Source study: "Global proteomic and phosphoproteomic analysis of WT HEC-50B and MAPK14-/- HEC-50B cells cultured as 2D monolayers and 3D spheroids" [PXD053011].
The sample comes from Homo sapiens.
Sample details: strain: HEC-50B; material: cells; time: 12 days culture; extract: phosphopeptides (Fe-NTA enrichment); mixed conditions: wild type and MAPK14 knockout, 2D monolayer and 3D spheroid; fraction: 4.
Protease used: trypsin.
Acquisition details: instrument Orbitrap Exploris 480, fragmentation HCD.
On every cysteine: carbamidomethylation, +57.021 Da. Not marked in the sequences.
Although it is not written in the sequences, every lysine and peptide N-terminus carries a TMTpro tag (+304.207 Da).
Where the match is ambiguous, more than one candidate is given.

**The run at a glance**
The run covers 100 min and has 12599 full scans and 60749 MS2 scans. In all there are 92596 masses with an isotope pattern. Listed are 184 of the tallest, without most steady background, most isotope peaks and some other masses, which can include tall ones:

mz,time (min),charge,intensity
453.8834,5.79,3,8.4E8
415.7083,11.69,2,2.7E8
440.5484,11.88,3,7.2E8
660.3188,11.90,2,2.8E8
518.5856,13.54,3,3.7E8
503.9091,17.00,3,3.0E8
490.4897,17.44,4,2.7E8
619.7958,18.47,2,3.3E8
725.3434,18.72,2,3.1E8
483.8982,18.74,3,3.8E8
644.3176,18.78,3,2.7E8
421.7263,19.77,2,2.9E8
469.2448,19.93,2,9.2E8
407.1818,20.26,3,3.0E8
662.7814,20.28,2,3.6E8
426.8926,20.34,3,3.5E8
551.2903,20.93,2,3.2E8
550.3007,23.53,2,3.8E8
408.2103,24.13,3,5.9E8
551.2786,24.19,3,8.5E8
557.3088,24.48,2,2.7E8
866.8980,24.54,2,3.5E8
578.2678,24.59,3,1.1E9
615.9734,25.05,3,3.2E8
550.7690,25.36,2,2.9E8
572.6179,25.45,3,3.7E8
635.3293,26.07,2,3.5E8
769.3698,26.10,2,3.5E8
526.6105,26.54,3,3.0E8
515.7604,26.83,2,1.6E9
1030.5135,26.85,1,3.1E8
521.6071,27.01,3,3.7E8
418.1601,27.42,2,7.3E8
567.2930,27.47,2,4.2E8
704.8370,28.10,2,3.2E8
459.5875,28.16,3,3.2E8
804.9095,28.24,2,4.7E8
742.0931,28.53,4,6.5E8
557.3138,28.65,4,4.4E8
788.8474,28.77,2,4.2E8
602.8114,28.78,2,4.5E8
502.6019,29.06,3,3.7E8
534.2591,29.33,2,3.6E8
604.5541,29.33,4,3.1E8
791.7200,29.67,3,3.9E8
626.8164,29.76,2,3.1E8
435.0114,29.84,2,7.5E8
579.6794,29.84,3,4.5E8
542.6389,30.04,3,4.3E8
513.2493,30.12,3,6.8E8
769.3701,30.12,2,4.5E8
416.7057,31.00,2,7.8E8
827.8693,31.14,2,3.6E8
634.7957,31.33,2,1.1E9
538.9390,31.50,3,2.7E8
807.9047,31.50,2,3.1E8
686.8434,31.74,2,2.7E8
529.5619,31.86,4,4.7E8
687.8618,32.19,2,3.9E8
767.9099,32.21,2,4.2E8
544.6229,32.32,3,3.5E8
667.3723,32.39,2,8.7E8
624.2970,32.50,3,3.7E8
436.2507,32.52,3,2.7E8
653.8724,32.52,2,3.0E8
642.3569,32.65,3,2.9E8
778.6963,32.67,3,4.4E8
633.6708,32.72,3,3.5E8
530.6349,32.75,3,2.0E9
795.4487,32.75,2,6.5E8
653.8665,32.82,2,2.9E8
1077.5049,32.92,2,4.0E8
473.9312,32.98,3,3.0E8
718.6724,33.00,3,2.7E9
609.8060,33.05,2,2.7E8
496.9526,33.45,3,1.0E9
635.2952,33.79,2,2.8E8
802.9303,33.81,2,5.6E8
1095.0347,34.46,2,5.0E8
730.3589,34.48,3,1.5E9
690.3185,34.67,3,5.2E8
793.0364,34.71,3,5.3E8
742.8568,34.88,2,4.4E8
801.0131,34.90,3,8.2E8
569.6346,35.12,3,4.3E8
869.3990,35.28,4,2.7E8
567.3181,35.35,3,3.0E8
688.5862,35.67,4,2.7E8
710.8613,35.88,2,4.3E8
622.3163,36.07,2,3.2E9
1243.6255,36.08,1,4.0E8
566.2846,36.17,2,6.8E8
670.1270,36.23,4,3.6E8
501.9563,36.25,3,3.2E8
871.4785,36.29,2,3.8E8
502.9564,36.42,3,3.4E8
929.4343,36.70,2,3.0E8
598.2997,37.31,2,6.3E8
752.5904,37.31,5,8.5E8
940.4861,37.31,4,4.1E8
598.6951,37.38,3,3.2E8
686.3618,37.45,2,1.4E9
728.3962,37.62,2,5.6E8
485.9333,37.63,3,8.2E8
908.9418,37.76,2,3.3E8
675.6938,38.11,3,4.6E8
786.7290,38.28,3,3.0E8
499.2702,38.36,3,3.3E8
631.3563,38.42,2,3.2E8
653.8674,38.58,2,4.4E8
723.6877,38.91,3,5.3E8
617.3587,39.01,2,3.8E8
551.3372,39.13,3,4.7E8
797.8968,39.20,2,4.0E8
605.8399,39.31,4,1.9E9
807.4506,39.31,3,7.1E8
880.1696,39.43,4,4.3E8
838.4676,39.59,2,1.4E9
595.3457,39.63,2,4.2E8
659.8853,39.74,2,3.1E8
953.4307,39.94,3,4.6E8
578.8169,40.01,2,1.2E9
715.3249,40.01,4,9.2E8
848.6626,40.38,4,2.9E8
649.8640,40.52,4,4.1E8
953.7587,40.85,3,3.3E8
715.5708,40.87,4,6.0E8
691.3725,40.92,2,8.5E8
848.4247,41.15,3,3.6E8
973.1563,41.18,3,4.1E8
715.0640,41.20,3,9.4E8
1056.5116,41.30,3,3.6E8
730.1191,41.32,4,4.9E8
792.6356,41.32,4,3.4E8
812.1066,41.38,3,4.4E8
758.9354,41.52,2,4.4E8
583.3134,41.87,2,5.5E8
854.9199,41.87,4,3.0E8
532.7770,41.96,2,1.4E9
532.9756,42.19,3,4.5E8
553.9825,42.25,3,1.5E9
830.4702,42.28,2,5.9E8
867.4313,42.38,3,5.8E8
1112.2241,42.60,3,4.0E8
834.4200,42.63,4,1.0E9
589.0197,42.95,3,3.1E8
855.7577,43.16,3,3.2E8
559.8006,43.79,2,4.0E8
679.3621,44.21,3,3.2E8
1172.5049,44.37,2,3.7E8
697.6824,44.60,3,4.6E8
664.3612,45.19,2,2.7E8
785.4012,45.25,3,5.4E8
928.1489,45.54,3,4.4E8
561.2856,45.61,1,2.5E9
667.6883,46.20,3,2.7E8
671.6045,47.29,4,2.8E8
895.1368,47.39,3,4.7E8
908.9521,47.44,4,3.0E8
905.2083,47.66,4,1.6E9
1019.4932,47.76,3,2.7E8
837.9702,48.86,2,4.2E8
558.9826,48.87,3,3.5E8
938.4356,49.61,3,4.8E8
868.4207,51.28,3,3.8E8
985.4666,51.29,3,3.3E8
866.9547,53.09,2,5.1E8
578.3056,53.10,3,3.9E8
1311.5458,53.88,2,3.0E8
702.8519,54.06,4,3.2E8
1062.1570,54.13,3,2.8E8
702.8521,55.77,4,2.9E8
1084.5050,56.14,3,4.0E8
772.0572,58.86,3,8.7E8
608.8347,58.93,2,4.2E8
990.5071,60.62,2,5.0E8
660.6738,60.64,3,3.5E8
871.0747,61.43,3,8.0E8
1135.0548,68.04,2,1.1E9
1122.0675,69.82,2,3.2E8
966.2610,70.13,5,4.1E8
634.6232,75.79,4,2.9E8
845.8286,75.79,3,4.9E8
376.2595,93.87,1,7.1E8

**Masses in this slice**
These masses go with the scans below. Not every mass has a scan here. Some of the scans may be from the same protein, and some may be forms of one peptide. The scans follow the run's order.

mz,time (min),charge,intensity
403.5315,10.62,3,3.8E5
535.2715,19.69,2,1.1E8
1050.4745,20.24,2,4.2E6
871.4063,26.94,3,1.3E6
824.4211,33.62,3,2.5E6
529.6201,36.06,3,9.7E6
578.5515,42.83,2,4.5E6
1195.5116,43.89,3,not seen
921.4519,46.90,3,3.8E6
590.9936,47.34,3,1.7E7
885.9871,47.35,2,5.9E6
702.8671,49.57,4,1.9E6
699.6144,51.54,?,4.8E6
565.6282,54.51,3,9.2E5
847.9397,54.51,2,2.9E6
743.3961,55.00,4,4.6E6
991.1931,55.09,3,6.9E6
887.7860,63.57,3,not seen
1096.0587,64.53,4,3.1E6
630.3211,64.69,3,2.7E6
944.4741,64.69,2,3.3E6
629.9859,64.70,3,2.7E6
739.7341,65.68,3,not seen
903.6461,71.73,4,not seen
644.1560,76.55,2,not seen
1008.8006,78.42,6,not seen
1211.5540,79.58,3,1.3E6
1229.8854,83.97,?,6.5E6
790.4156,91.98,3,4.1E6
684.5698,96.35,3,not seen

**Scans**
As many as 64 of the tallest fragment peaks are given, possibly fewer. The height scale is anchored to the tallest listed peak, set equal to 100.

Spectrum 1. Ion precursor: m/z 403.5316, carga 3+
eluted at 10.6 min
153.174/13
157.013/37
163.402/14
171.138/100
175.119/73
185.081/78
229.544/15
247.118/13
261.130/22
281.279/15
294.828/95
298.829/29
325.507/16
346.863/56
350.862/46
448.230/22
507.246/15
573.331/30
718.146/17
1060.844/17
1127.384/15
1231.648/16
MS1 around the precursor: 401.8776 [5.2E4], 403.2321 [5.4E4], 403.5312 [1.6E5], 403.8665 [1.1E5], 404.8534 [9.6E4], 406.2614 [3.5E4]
Peak identities: no assignments
Hits: not identified

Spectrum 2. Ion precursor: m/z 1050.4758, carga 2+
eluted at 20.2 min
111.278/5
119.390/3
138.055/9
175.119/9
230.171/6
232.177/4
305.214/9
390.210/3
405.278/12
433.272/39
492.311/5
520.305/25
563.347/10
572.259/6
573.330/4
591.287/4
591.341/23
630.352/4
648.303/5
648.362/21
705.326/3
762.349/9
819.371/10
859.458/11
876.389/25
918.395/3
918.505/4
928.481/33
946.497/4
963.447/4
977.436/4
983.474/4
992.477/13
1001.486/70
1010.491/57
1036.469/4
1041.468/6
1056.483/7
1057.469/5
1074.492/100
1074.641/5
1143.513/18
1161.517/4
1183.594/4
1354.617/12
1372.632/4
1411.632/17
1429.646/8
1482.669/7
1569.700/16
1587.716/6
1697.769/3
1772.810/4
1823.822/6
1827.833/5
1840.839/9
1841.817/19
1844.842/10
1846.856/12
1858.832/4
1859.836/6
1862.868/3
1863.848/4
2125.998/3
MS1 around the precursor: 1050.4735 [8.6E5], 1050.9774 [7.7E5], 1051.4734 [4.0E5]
Peak identities: 175.119 -> y1, 390.210 -> y4, 591.287 -> y7, 648.303 -> y8, 705.326 -> y9, 762.349 -> y10, 819.371 -> y11, 876.389 -> y12, 977.436 -> y13, 1074.492 -> y14, 433.272 -> b1, 520.305 -> b2, 591.341 -> b3, 648.362 -> b4, 859.458 -> b6, 1056.483 -> y14-H2O, 1057.469 -> y14-NH3, 1143.513 -> y15-H3PO4, 572.259 -> y15-H3PO4^2, 1354.617 -> y17-H3PO4, 1411.632 -> y18-H3PO4, 1482.669 -> y19-H3PO4, 1569.700 -> y20-H3PO4, 573.330 -> b3-H2O, 630.352 -> b4-H2O, 928.481 -> b7-H3PO4, 1183.594 -> b10-H3PO4, 405.278 -> a1, 492.311 -> a2, 563.347 -> a3, 1001.486 -> precursor-H3PO4^2, 1041.468 -> precursor-H2O^2, 305.214 -> intact tag
Hits:
* QSAGPNS[+79.9663]PTGGGGGGGSGGTR, high

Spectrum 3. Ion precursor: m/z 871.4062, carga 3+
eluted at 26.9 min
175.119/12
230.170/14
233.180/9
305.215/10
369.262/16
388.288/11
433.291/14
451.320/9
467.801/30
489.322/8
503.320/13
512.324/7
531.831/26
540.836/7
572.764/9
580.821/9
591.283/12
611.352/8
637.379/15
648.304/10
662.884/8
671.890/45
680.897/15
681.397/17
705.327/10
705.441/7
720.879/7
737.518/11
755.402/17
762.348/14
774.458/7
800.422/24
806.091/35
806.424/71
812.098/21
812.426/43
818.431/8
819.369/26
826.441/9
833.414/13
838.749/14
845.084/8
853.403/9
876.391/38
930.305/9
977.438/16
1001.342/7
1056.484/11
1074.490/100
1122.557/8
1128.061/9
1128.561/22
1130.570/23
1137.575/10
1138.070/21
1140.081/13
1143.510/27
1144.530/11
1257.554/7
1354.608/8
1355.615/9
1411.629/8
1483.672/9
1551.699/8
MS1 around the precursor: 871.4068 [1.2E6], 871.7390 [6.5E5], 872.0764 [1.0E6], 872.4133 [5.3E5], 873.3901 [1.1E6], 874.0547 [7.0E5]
Relative to scan 2, the neutral mass is about 512.26 Da heavier. Shared peaks include scan 2's y7, y8, y9, y10, y11, y12, y13 and y14.
Peak identities: 175.119 -> y1, 591.283 -> y7, 648.304 -> y8, 705.327 -> y9, 762.348 -> y10, 819.369 -> y11, 876.391 -> y12, 977.438 -> y13, 1074.490 -> y14, 737.518 -> b1, 369.262 -> b1^2, 433.291 -> b2^2, 580.821 -> b5^2, 1056.484 -> y14-H2O, 1143.510 -> y15-H3PO4, 1257.554 -> y16-H3PO4, 1354.608 -> y17-H3PO4, 1411.629 -> y18-H3PO4, 467.801 -> b3-H3PO4^2, 503.320 -> b4-H3PO4^2, 531.831 -> b5-H3PO4^2, 637.379 -> b7-H3PO4^2, 720.879 -> b8-H3PO4^2, 838.749 -> precursor-H3PO4^3, 305.215 -> intact tag, 1355.615 -> y17-H3PO4 M+1
Hits:
* KQS[+79.9663]AGPNS[+79.9663]PTGGGGGGGSGGTR, high

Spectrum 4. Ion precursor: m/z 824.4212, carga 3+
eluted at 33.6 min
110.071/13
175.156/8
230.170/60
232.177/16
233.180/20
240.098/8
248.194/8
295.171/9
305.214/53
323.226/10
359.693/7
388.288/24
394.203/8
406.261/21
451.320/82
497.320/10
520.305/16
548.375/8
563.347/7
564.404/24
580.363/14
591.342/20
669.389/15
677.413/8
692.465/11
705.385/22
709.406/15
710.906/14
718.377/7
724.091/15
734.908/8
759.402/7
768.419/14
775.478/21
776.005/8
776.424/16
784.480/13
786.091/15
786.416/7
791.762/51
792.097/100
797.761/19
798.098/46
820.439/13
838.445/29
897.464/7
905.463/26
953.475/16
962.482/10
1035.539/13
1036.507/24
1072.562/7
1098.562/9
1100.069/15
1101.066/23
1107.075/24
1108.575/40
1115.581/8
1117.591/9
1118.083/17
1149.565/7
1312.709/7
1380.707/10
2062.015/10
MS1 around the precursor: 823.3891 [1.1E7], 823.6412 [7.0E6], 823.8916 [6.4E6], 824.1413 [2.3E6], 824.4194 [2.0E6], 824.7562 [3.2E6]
Peak identities: 451.320 -> y1, 580.363 -> y2, 709.406 -> y3, 838.445 -> y4, 953.475 -> y5, 406.261 -> b1, 520.305 -> b2, 591.342 -> b3, 705.385 -> b4, 776.424 -> b5, 905.463 -> b6, 669.389 -> b7^2, 820.439 -> y4-H2O, 1036.507 -> y6-H3PO4, 734.908 -> y7-H3PO4^2, 759.402 -> b5-NH3, 710.906 -> b8-H3PO4^2, 768.419 -> b9-H3PO4^2, 897.464 -> b11-H3PO4^2, 563.347 -> a3, 791.762 -> precursor-H3PO4^3, 305.214 -> intact tag, 792.097 -> precursor-H3PO4^3 M+1
Hits:
* TNANAEKT[+79.9663]DEEEK, high

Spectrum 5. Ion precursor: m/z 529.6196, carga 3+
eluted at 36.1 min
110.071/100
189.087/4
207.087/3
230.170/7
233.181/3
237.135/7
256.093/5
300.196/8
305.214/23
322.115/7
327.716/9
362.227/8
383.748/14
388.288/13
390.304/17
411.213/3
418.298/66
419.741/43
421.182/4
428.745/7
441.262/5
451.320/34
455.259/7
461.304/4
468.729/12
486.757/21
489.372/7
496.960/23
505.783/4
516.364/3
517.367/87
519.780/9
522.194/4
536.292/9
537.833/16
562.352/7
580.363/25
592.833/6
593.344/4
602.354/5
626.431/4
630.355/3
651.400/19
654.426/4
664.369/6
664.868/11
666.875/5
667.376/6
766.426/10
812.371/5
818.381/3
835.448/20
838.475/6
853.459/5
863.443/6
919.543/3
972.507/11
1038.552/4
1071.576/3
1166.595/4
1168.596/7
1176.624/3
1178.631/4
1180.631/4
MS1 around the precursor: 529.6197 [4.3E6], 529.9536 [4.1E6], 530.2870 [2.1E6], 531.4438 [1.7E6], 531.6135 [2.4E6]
Peak identities: 451.320 -> y1, 580.363 -> y2, 651.400 -> y3, 766.426 -> y4, 418.298 -> b1, 517.367 -> b2, 654.426 -> b3, 327.716 -> b3^2, 411.213 -> b4^2, 468.729 -> b5^2, 562.352 -> y2-H2O, 835.448 -> y5-H3PO4, 972.507 -> y6-H3PO4, 486.757 -> y6-H3PO4^2, 1071.576 -> y7-H3PO4, 536.292 -> y7-H3PO4^2, 362.227 -> b4-H3PO4^2, 838.475 -> b5-H3PO4, 419.741 -> b5-H3PO4^2, 455.259 -> b6-H3PO4^2, 1038.552 -> b7-H3PO4, 519.780 -> b7-H3PO4^2, 390.304 -> a1, 489.372 -> a2, 626.431 -> a3, 496.960 -> precursor-H3PO4^3, 237.135 -> int(VH), 110.071 -> imm H, 305.214 -> intact tag
Hits:
* IVHS[+79.9663]DAEK, high

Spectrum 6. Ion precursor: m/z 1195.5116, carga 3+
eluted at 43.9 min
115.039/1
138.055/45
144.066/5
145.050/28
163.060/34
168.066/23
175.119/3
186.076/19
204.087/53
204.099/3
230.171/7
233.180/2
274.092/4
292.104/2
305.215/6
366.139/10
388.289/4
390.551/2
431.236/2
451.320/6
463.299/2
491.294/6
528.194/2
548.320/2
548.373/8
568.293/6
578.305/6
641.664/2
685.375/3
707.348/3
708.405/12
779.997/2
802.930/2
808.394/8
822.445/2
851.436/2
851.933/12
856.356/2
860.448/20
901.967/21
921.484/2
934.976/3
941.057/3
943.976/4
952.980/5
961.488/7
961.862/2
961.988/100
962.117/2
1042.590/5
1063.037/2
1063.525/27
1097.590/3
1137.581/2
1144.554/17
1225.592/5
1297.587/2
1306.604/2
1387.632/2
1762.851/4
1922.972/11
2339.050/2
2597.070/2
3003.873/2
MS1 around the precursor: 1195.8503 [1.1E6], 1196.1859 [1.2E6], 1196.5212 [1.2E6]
Peak identities: 175.119 -> y1, 431.236 -> y3, 578.305 -> y4, 707.348 -> y5, 808.394 -> y6, 921.484 -> y7, 491.294 -> b1, 548.320 -> b2, 685.375 -> b3, 463.299 -> a1, 138.055 -> HexNAc fragment, 144.066 -> HexNAc fragment, 168.066 -> HexNAc-2H2O, 186.076 -> HexNAc-H2O, 204.087 -> HexNAc, 366.139 -> HexHexNAc, 528.194 -> Hex2HexNAc, 641.664 -> Y1^3, 860.448 -> Y0^2, 961.988 -> Y1^2, 1063.525 -> Y2^2, 1144.554 -> Y3^2, 1225.592 -> Y4^2, 1306.604 -> Y5^2, 1922.972 -> Y1, 305.215 -> intact tag
Hits:
* WGHNITEFQQR with an N-glycan of about 1865 Da, composition not settled, fairly high

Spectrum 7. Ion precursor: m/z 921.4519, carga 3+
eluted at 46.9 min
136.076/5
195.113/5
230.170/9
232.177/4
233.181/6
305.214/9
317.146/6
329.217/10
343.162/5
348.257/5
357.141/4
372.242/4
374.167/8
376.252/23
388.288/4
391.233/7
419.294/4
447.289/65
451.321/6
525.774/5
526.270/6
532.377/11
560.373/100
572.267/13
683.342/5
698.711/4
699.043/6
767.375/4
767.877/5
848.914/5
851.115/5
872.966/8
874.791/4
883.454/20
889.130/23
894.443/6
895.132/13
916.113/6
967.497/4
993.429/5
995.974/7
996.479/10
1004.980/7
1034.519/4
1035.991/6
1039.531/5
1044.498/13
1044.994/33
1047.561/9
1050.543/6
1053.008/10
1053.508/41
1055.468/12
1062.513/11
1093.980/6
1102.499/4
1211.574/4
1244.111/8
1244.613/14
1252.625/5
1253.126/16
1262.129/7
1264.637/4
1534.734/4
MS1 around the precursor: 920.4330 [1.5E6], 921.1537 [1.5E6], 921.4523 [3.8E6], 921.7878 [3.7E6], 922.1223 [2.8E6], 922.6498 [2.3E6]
Peak identities: 317.146 -> y3, 374.167 -> y4, 572.267 -> y6, 376.252 -> b1, 447.289 -> b2, 560.373 -> b3, 357.141 -> y4-NH3, 894.443 -> y9-H3PO4, 1050.543 -> y10-H3PO4, 525.774 -> y10-H3PO4^2, 1053.008 -> y19-H3PO4^2, 348.257 -> a1, 419.294 -> a2, 532.377 -> a3, 343.162 -> int(TGPS), 391.233 -> int(PPPV), 683.342 -> int(PPPVYE), 136.076 -> imm Y, 305.214 -> intact tag
Hits:
* AAIPPPVYEEQDRPRS[+79.9663]PTGPSN, medium

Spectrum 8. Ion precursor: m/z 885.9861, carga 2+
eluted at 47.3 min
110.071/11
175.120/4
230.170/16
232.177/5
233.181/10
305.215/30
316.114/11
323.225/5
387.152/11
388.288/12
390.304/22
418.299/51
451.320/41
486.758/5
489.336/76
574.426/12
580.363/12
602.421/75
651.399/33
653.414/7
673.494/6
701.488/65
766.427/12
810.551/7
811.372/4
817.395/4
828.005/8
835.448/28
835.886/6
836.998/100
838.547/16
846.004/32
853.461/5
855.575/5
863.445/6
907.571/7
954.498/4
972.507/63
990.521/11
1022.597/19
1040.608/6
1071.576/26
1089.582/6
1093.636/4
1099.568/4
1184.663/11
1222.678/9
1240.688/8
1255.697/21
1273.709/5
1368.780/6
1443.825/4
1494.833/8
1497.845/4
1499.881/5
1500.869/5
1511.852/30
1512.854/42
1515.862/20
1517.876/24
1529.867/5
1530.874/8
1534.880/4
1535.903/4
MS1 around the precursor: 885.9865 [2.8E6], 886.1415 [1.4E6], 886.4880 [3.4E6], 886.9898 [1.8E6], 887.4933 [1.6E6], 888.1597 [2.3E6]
Against scan 5, the neutral mass is about 184.12 Da heavier. Shared peaks include that scan's b1, y1, y2, y3 and y4. Moved by the same mass: scan 5's b2 to 701.488 (b4 here), b3 to 838.547 (b5 here).
Peak identities: 451.320 -> y1, 580.363 -> y2, 651.399 -> y3, 766.427 -> y4, 418.299 -> b1, 489.336 -> b2, 602.421 -> b3, 701.488 -> b4, 838.547 -> b5, 835.448 -> y5-H3PO4, 972.507 -> y6-H3PO4, 486.758 -> y6-H3PO4^2, 1071.576 -> y7-H3PO4, 1184.663 -> y8-H3PO4, 1255.697 -> y9-H3PO4, 907.571 -> b6-H3PO4, 1022.597 -> b7-H3PO4, 1093.636 -> b8-H3PO4, 1222.678 -> b9-H3PO4, 390.304 -> a1, 574.426 -> a3, 673.494 -> a4, 810.551 -> a5, 836.998 -> precursor-H3PO4^2, 316.114 -> int(DAE), 110.071 -> imm H, 305.215 -> intact tag
Hits:
* IAIVHS[+79.9663]DAEK, high

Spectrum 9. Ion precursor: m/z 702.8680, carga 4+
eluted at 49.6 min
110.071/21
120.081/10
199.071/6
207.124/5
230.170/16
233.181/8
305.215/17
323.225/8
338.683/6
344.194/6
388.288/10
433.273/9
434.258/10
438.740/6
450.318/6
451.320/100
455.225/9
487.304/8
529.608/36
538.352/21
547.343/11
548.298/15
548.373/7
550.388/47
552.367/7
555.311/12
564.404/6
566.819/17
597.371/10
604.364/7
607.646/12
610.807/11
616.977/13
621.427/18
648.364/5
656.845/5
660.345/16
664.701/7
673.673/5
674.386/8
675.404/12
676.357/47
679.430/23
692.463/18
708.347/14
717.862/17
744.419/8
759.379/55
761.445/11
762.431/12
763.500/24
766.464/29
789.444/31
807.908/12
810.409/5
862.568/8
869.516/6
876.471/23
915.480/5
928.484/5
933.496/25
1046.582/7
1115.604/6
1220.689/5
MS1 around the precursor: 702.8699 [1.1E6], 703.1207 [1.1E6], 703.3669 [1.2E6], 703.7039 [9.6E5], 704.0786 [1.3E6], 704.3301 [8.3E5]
Peak identities: 451.320 -> y1, 564.404 -> y2, 621.427 -> y3, 692.463 -> y4, 763.500 -> y5, 862.568 -> y6, 597.371 -> y9^2, 708.347 -> b5, 610.807 -> b9^2, 660.345 -> b10^2, 717.862 -> b11^2, 759.379 -> b12-H3PO4^2, 807.908 -> b13-H3PO4^2, 110.071 -> imm H, 305.215 -> intact tag
Hits:
* GGSSDDRQIVDT[+79.9663]PPHVAAGLK, high

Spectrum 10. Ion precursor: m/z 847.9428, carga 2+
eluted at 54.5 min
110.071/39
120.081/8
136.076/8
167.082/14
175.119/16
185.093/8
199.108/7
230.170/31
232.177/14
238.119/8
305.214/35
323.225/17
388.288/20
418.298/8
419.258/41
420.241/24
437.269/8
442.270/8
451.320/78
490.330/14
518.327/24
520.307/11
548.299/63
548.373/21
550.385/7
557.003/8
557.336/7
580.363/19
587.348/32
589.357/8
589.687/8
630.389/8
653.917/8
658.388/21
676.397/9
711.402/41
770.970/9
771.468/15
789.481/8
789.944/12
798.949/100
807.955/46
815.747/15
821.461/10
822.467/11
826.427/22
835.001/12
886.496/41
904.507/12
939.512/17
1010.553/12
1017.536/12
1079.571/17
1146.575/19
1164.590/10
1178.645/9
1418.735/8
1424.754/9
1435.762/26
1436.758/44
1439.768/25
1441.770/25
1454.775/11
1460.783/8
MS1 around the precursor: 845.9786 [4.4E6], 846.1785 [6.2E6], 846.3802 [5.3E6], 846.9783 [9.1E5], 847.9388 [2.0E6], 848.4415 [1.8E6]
Peak identities: 451.320 -> y1, 580.363 -> y2, 711.402 -> y3, 826.427 -> y4, 939.512 -> y5, 1010.553 -> y6, 419.258 -> b1, 518.327 -> b2, 1079.571 -> y7-H3PO4, 1178.645 -> y8-H3PO4, 587.348 -> b3-H3PO4, 658.388 -> b4-H3PO4, 771.468 -> b5-H3PO4, 886.496 -> b6-H3PO4, 1017.536 -> b7-H3PO4, 1146.575 -> b8-H3PO4, 490.330 -> a2, 798.949 -> precursor-H3PO4^2, 305.214 -> intact tag
Hits:
* NVS[+79.9663]ALDMEK, high

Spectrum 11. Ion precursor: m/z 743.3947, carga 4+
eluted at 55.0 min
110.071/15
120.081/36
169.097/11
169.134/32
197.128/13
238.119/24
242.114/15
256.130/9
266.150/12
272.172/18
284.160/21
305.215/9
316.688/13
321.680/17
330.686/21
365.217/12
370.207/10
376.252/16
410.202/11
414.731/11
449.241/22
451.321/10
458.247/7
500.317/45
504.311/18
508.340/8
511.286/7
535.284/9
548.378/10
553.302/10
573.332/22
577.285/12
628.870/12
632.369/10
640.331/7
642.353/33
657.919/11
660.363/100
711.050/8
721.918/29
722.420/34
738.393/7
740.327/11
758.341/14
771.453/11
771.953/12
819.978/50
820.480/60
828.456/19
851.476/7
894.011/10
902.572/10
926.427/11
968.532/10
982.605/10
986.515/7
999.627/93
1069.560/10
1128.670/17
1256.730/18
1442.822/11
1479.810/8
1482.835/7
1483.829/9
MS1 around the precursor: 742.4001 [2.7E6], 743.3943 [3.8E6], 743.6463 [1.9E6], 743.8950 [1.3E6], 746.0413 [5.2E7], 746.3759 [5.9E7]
Peak identities: 272.172 -> y2, 902.572 -> y5, 999.627 -> y6, 500.317 -> y6^2, 1128.670 -> y7, 1256.730 -> y8, 628.870 -> y8^2, 1442.822 -> y10, 721.918 -> y10^2, 771.453 -> y11^2, 819.978 -> y12^2, 376.252 -> b1, 504.311 -> b2, 758.341 -> b4, 926.427 -> b6, 982.605 -> y6-NH3, 573.332 -> b3-H3PO4, 660.363 -> b4-H3PO4, 740.327 -> b4-H2O, 828.456 -> b6-H3PO4, 986.515 -> b8-H3PO4, 169.097 -> int(PA), 169.134 -> int(PV-CO), 197.128 -> int(PV), 238.119 -> int(SPA-H2O), 256.130 -> int(SPA), 266.150 -> int(PVS-H2O), 284.160 -> int(PVS), 511.286 -> int(PVSVQ), 640.331 -> int(PVSVQE), 120.081 -> imm F, 305.215 -> intact tag, 722.420 -> y10^2 M+1, 771.953 -> y11^2 M+1, 820.480 -> y12^2 M+1
Hits:
* AQS[+79.9663]SPASATFPVSVQEPPTKPR, medium
* AQSS[+79.9663]PASATFPVSVQEPPTKPR, very low

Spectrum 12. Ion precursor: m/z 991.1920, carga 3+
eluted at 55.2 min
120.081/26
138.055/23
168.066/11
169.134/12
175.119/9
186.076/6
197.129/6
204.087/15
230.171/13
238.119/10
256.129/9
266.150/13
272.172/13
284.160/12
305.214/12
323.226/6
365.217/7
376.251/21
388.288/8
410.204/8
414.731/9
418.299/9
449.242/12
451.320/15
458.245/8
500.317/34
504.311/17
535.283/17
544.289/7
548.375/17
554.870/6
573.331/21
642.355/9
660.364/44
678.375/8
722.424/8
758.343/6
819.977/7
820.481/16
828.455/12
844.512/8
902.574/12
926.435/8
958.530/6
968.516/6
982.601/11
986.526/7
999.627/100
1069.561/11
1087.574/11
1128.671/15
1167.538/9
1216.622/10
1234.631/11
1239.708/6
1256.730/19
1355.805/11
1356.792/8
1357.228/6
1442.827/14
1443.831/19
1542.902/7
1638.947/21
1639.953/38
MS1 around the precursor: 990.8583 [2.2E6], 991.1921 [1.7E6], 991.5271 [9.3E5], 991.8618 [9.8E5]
Peak identities: 175.119 -> y1, 272.172 -> y2, 902.574 -> y5, 999.627 -> y6, 500.317 -> y6^2, 1128.671 -> y7, 1256.730 -> y8, 1355.805 -> y9, 1442.827 -> y10, 1638.947 -> y12, 819.977 -> y12^2, 376.251 -> b1, 504.311 -> b2, 758.343 -> b4, 926.435 -> b6, 982.601 -> y6-NH3, 1239.708 -> y8-NH3, 573.331 -> b3-H2O, 660.364 -> b4-H3PO4, 828.455 -> b6-H3PO4, 986.526 -> b8-H3PO4, 1087.574 -> b9-H3PO4, 1167.538 -> b9-H2O, 1234.631 -> b10-H3PO4, 169.134 -> int(PV-CO), 197.129 -> int(PV), 238.119 -> int(PAS-H2O), 256.129 -> int(PAS), 266.150 -> int(PVS-H2O), 284.160 -> int(PVS), 120.081 -> imm F, 305.214 -> intact tag, 820.481 -> y12^2 M+1, 1443.831 -> y10 M+1, 1639.953 -> y12 M+1
Hits:
* AQSS[+79.9663]PASATFPVSVQEPPTKPR selected as M+1, low
* AQS[+79.9663]SPASATFPVSVQEPPTKPR selected as M+1, low

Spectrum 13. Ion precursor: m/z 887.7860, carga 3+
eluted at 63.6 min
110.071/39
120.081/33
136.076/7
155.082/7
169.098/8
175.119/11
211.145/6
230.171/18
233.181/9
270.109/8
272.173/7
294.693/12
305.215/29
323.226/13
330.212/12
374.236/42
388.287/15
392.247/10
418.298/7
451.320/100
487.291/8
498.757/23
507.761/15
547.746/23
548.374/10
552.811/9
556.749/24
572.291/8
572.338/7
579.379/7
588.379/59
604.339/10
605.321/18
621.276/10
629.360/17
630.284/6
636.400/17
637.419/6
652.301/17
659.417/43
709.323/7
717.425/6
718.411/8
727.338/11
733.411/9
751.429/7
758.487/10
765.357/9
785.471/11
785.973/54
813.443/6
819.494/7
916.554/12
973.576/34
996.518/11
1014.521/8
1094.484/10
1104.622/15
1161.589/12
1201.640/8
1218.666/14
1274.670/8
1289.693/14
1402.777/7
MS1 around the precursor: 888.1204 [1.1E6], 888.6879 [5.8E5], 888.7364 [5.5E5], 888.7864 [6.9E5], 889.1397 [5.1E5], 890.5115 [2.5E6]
Peak identities: 451.320 -> y1, 588.379 -> y2, 294.693 -> y2^2, 659.417 -> y3, 330.212 -> y3^2, 758.487 -> y4, 916.554 -> y6, 973.576 -> y7, 487.291 -> y7^2, 1104.622 -> y8, 552.811 -> y8^2, 1218.666 -> y9, 1289.693 -> y10, 1402.777 -> y11, 996.518 -> y17^2, 727.338 -> b4, 1201.640 -> y9-NH3, 572.338 -> b3-H3PO4, 652.301 -> b3-H2O, 629.360 -> b4-H3PO4, 709.323 -> b4-H2O, 813.443 -> b6-H3PO4, 1014.521 -> b8-H3PO4, 1094.484 -> b8-H2O, 1161.589 -> b9-H3PO4, 1274.670 -> b10-H3PO4, 155.082 -> int(GP), 110.071 -> imm H, 120.081 -> imm F, 305.215 -> intact tag
Hits:
* S[+79.9663]PTGPSNSFLANMGGTVAHK, high

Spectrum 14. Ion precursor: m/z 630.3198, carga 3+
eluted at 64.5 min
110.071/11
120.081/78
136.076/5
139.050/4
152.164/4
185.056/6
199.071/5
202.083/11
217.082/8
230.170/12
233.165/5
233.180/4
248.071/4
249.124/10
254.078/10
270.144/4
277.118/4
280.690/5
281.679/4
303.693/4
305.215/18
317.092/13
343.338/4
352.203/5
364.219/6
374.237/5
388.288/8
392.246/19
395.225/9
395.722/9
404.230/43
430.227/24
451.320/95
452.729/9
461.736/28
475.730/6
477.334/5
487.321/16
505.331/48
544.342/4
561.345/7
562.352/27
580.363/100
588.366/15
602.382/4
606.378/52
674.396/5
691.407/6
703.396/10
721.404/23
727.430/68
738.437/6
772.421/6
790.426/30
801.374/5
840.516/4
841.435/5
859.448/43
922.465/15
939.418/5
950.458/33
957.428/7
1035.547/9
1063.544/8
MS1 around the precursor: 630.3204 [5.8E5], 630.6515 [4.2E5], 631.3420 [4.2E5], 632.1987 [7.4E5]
Peak identities: 451.320 -> y1, 580.363 -> y2, 727.430 -> y3, 364.219 -> y3^2, 840.516 -> y4, 392.246 -> b1, 505.331 -> b2, 606.378 -> b3, 721.404 -> b4, 562.352 -> y2-H2O, 281.679 -> y2-H2O^2, 487.321 -> b2-H2O, 588.366 -> b3-H2O, 703.396 -> b4-H2O, 790.426 -> b5-H3PO4, 950.458 -> b6-H3PO4, 1063.544 -> b7-H3PO4, 477.334 -> a2, 199.071 -> int(TD-H2O), 217.082 -> int(TD), 249.124 -> int(FE-CO), 277.118 -> int(FE), 120.081 -> imm F, 305.215 -> intact tag
Hits:
* SLTDS[+79.9663]CLFEK selected as M+1, high

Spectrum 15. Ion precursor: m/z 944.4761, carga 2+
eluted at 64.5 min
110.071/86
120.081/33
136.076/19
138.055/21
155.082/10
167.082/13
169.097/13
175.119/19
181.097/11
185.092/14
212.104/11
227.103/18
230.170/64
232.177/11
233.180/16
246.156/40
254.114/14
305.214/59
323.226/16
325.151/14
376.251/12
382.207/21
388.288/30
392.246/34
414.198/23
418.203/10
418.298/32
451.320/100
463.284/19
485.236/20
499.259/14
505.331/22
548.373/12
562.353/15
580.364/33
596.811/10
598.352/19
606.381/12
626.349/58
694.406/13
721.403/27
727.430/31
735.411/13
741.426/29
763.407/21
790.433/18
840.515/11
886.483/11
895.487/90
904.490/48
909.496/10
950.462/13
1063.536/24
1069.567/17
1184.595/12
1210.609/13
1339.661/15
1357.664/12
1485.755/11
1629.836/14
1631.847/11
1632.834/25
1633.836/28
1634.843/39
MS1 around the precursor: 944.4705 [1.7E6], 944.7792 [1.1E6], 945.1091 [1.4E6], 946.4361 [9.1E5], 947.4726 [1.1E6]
Peak identities: 451.320 -> y1, 580.364 -> y2, 727.430 -> y3, 840.515 -> y4, 392.246 -> b1, 505.331 -> b2, 606.381 -> b3, 721.403 -> b4, 562.353 -> y2-H2O, 1069.567 -> y6-H3PO4, 1184.595 -> y7-H3PO4, 790.433 -> b5-H3PO4, 950.462 -> b6-H3PO4, 1063.536 -> b7-H3PO4, 1210.609 -> b8-H3PO4, 1339.661 -> b9-H3PO4, 895.487 -> precursor-H3PO4^2, 120.081 -> imm F, 305.214 -> intact tag
Hits:
* SLTDS[+79.9663]CLFEK, high

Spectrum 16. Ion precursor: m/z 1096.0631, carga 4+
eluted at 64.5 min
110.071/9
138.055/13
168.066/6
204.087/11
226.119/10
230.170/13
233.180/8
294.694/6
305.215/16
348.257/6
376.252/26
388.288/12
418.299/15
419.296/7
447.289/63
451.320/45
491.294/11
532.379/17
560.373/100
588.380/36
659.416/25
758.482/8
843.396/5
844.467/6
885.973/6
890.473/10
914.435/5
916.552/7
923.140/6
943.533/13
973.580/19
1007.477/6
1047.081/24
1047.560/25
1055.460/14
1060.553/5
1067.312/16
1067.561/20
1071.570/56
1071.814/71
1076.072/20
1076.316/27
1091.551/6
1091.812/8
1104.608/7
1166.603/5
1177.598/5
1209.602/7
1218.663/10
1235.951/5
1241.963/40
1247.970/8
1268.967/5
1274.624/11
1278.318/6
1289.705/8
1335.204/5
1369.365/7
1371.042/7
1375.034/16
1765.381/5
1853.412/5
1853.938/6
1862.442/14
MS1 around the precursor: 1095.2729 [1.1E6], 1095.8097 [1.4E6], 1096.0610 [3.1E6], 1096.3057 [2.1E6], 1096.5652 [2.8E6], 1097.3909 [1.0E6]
Peak identities: 451.320 -> y1, 588.380 -> y2, 294.694 -> y2^2, 659.416 -> y3, 758.482 -> y4, 916.552 -> y6, 973.580 -> y7, 1104.608 -> y8, 1218.663 -> y9, 1289.705 -> y10, 376.252 -> b1, 447.289 -> b2, 560.373 -> b3, 885.973 -> b13^2, 1853.412 -> y31-H2O^2, 348.257 -> a1, 419.296 -> a2, 532.379 -> a3, 1091.551 -> precursor-NH3^4, 110.071 -> imm H, 305.215 -> intact tag
Hits:
* AAIPPPVYEEQDRPRS[+79.9663]PTGPSNSFLANMGGTVAHK selected as M+1, low
* AAIPPPVYEEQDRPRSPTGPS[+79.9663]NSFLANMGGTVAHK selected as M+1, very low
* AAIPPPVYEEQDRPRSPTGPSNS[+79.9663]FLANMGGTVAHK selected as M+1, very low
* AAIPPPVYEEQDRPRSPT[+79.9663]GPSNSFLANMGGTVAHK selected as M+1, very low

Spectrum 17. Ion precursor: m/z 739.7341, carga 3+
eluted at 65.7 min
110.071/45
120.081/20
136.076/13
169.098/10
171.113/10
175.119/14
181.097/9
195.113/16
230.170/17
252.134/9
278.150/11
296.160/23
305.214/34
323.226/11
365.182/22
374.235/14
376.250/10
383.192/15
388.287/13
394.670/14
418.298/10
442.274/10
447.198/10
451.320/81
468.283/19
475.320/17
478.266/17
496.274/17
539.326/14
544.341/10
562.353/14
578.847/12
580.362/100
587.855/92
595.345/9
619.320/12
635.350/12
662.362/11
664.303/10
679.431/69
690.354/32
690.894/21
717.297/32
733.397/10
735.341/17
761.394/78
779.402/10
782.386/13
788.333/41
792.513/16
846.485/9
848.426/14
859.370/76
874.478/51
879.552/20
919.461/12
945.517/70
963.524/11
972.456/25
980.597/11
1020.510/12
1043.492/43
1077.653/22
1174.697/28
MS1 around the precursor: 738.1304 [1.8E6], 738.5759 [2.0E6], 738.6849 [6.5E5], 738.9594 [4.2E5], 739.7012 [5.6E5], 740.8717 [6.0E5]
Peak identities: 451.320 -> y1, 580.362 -> y2, 679.431 -> y3, 792.513 -> y4, 879.552 -> y5, 980.597 -> y6, 1077.653 -> y7, 539.326 -> y7^2, 1174.697 -> y8, 587.855 -> y8^2, 717.297 -> b4, 788.333 -> b5, 859.370 -> b6, 972.456 -> b7, 1043.492 -> b8, 562.353 -> y2-H2O, 578.847 -> y8-H2O^2, 619.320 -> b4-H3PO4, 690.354 -> b5-H3PO4, 761.394 -> b6-H3PO4, 874.478 -> b7-H3PO4, 945.517 -> b8-H3PO4, 169.098 -> int(AP), 195.113 -> int(PP), 278.150 -> int(PPT-H2O), 296.160 -> int(PPT), 383.192 -> int(PPTS), 496.274 -> int(PPTSL), 595.345 -> int(PPTSLV), 305.214 -> intact tag
Hits:
* S[+79.9663]MGGAAIAPPTSLVEK, high

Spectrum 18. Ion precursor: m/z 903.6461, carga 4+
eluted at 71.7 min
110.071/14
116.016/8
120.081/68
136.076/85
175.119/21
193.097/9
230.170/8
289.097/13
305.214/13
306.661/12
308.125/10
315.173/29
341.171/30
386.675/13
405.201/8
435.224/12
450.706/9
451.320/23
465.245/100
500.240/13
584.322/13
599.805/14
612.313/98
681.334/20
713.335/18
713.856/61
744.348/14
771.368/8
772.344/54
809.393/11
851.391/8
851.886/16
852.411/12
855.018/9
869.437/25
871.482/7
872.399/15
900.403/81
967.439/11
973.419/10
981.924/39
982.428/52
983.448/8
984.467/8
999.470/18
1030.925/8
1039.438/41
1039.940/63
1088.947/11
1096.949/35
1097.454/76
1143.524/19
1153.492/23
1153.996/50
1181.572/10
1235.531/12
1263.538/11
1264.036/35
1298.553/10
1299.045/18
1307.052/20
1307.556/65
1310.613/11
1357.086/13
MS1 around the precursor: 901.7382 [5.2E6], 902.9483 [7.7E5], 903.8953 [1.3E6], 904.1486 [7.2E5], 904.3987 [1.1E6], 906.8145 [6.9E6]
Peak identities: 175.119 -> y1, 713.335 -> y5, 869.437 -> y6, 435.224 -> y6^2, 984.467 -> y7, 599.805 -> y9^2, 713.856 -> y11^2, 771.368 -> y12^2, 851.391 -> y13^2, 981.924 -> y15^2, 1039.438 -> y16^2, 1096.949 -> y17^2, 1153.492 -> y18^2, 1263.538 -> y20^2, 1307.052 -> y21^2, 465.245 -> b1, 612.313 -> b2, 772.344 -> b3, 900.403 -> b4, 999.470 -> b5, 1143.524 -> b7, 852.411 -> y6-NH3, 967.439 -> y7-NH3, 1181.572 -> y9-NH3, 1310.613 -> y10-NH3, 973.419 -> y15-NH3^2, 1030.925 -> y16-NH3^2, 584.322 -> a2, 744.348 -> a3, 289.097 -> int(CQ), 308.125 -> int(SGY), 120.081 -> imm F, 136.076 -> imm Y, 305.214 -> intact tag, 851.886 -> y13^2 M+1, 982.428 -> y15^2 M+1, 1039.940 -> y16^2 M+1, 1097.454 -> y17^2 M+1, 1153.996 -> y18^2 M+1
Hits:
* CFCQVSGYLDDCTCDVETIDRFNNYR, high

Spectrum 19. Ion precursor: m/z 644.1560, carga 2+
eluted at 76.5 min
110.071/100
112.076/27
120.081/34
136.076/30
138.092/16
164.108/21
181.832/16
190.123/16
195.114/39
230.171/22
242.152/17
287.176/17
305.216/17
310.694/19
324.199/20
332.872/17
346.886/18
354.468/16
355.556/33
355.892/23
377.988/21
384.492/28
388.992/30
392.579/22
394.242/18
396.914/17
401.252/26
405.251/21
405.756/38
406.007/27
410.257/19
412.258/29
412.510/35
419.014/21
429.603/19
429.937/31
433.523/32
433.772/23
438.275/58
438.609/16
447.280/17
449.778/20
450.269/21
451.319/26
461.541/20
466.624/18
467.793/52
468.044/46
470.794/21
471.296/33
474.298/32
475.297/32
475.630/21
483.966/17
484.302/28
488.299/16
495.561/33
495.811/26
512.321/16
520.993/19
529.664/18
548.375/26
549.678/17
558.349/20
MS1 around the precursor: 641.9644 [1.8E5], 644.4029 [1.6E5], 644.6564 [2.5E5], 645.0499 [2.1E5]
Peak identities: no assignments
Hits: no confident match

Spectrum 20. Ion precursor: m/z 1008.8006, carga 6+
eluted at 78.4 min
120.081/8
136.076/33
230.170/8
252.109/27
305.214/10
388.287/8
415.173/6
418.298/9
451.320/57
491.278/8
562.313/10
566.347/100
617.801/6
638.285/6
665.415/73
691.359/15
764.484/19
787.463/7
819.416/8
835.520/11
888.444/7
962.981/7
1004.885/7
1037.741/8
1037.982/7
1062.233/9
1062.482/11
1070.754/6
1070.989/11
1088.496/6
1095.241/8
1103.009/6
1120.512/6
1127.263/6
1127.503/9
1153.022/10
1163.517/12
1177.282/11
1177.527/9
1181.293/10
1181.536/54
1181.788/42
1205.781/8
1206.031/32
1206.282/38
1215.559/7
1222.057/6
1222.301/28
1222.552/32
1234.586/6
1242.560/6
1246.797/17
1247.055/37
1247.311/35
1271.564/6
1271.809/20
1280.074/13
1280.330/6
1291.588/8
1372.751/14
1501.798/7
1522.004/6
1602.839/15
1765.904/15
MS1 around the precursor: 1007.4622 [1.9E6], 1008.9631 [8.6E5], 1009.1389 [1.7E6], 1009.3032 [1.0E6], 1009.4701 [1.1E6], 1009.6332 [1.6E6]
Peak identities: no assignments
Hits: unknown

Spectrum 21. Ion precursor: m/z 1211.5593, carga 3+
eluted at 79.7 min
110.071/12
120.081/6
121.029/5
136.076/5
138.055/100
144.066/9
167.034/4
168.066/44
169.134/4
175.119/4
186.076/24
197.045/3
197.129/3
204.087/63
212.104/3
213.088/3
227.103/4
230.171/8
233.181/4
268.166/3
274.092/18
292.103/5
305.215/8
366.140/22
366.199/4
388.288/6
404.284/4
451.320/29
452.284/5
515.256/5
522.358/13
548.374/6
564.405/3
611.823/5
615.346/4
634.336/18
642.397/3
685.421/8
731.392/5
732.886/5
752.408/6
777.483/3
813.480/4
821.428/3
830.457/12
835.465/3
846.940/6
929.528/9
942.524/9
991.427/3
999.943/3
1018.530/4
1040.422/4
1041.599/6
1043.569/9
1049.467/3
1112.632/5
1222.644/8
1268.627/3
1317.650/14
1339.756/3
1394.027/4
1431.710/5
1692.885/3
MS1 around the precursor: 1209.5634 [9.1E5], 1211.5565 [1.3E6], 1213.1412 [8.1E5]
Peak identities: 451.320 -> y1, 522.358 -> y2, 685.421 -> y3, 813.480 -> y4, 942.524 -> y5, 1041.599 -> y6, 1112.632 -> y7, 1339.756 -> y9, 452.284 -> b1, 615.346 -> b2, 752.408 -> b3, 821.428 -> b4-H3PO4, 110.071 -> imm H, 120.081 -> imm F, 136.076 -> imm Y, 305.215 -> intact tag
Hits:
* FYHS[+79.9663]TGS[+79.9663]LNGYGCGDNVVQAVEQYAK, very low
* FYHS[+79.9663]T[+79.9663]GSLNGYGCGDNVVQAVEQYAK, very low
* FYHST[+79.9663]GS[+79.9663]LNGYGCGDNVVQAVEQYAK, very low
* FYHSTGS[+79.9663]LNGY[+79.9663]GCGDNVVQAVEQYAK, very low

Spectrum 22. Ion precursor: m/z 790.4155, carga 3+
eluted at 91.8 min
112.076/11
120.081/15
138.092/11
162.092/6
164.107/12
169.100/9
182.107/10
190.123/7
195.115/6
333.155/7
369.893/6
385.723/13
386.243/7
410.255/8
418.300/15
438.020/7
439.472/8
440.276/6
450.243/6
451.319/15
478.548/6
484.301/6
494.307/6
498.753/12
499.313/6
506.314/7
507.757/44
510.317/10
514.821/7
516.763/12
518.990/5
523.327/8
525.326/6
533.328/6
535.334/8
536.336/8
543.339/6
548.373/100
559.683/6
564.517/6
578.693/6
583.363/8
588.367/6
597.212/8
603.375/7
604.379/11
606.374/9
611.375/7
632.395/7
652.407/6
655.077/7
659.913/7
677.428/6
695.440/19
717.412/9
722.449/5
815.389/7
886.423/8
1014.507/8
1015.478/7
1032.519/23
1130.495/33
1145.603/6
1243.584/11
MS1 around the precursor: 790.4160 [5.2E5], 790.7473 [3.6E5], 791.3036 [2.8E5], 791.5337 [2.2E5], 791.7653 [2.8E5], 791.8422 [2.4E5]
Peak identities: 451.319 -> y1, 548.373 -> y2, 695.440 -> y3, 418.300 -> b1, 815.389 -> b4, 886.423 -> b5, 1015.478 -> b6, 1130.495 -> b7, 1243.584 -> b8, 677.428 -> y3-H2O, 588.367 -> b3-H3PO4, 717.412 -> b4-H3PO4, 1032.519 -> b7-H3PO4, 1145.603 -> b8-H3PO4, 333.155 -> int(ANF), 120.081 -> imm F
Hits:
* ITS[+79.9663]EAEDLVANFFPK, medium
* IT[+79.9663]SEAEDLVANFFPK, very low

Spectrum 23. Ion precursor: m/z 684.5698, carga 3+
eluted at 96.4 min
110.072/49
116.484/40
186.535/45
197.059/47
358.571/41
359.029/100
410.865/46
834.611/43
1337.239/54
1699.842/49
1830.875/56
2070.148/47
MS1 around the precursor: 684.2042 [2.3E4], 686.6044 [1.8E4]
Peak identities: no assignments
Hits: unassigned

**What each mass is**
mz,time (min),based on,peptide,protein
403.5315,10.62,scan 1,unlabelled,-
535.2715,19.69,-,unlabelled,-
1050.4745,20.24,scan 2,QSAGPNS[+79.9663]PTGGGGGGGSGGTR,ZSWIM8
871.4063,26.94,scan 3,KQS[+79.9663]AGPNS[+79.9663]PTGGGGGGGSGGTR,ZSWIM8
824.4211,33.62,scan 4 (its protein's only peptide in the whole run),TNANAEKT[+79.9663]DEEEK,DDX19B (rests on one peptide)
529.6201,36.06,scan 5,IVHS[+79.9663]DAEK,PNN
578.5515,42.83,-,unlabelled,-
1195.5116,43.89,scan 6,"WGHNITEFQQR, glycosylated (about 1865 Da of glycan, composition uncertain)",ERO1A
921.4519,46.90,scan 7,AAIPPPVYEEQDRPRS[+79.9663]PTGPSN (uncertain),"RBM17, if the peptide is right"
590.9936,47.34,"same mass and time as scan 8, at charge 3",IAIVHS[+79.9663]DAEK,PNN
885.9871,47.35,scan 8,IAIVHS[+79.9663]DAEK,PNN
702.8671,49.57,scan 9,GGSSDDRQIVDT[+79.9663]PPHVAAGLK,RBM17
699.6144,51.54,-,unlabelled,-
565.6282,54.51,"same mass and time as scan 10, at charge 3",NVS[+79.9663]ALDMEK,PNN
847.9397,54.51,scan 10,NVS[+79.9663]ALDMEK,PNN
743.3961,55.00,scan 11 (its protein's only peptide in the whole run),AQS[+79.9663]SPASATFPVSVQEPPTKPR (site uncertain),HDAC4 (rests on one peptide)
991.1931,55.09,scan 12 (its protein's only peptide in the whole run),AQSS[+79.9663]PASATFPVSVQEPPTKPR selected as M+1 (site uncertain),HDAC4 (rests on one peptide)
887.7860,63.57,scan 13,S[+79.9663]PTGPSNSFLANMGGTVAHK,RBM17
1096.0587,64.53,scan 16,AAIPPPVYEEQDRPRS[+79.9663]PTGPSNSFLANMGGTVAHK selected as M+1 (site uncertain),RBM17
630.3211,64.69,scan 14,SLTDS[+79.9663]CLFEK selected as M+1,AKAP11
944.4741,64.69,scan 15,SLTDS[+79.9663]CLFEK,AKAP11
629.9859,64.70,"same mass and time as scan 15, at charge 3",SLTDS[+79.9663]CLFEK,AKAP11
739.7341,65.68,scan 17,S[+79.9663]MGGAAIAPPTSLVEK,RBM17
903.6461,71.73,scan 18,CFCQVSGYLDDCTCDVETIDRFNNYR,ERO1A
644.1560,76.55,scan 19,unlabelled,-
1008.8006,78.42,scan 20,unlabelled,-
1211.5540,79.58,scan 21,FYHS[+79.9663]TGS[+79.9663]LNGYGCGDNVVQAVEQYAK (only a guess),"AKAP11, if the peptide is right"
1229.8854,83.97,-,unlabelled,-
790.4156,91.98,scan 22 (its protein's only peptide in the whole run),ITS[+79.9663]EAEDLVANFFPK (site uncertain),PSME3 (rests on one peptide)
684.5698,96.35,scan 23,unlabelled,-

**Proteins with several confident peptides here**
- Scans 2 and 3: 2 peptides of Zinc finger SWIM domain-containing protein 8 (ZSWIM8, A7E2V4). These scans cover residues 46-67 of its 1837 residues.
- Scans 5, 8 and 10: 3 peptides of Pinin (PNN, Q9H307). These scans cover residues 342-351 and 448-456 of its 717 residues.
- Scans 6 and 18: 2 peptides of ERO1-like protein alpha (ERO1A, Q96HE7). These scans cover residues 35-60 and 277-287 of its 468 residues.
- Scans 9, 13, 16 and 17: 4 peptides of Splicing factor 45 (RBM17, Q96I25). These scans cover residues 60-80, 169-184 and 207-241 of its 401 residues. Scan 7 may belong here too.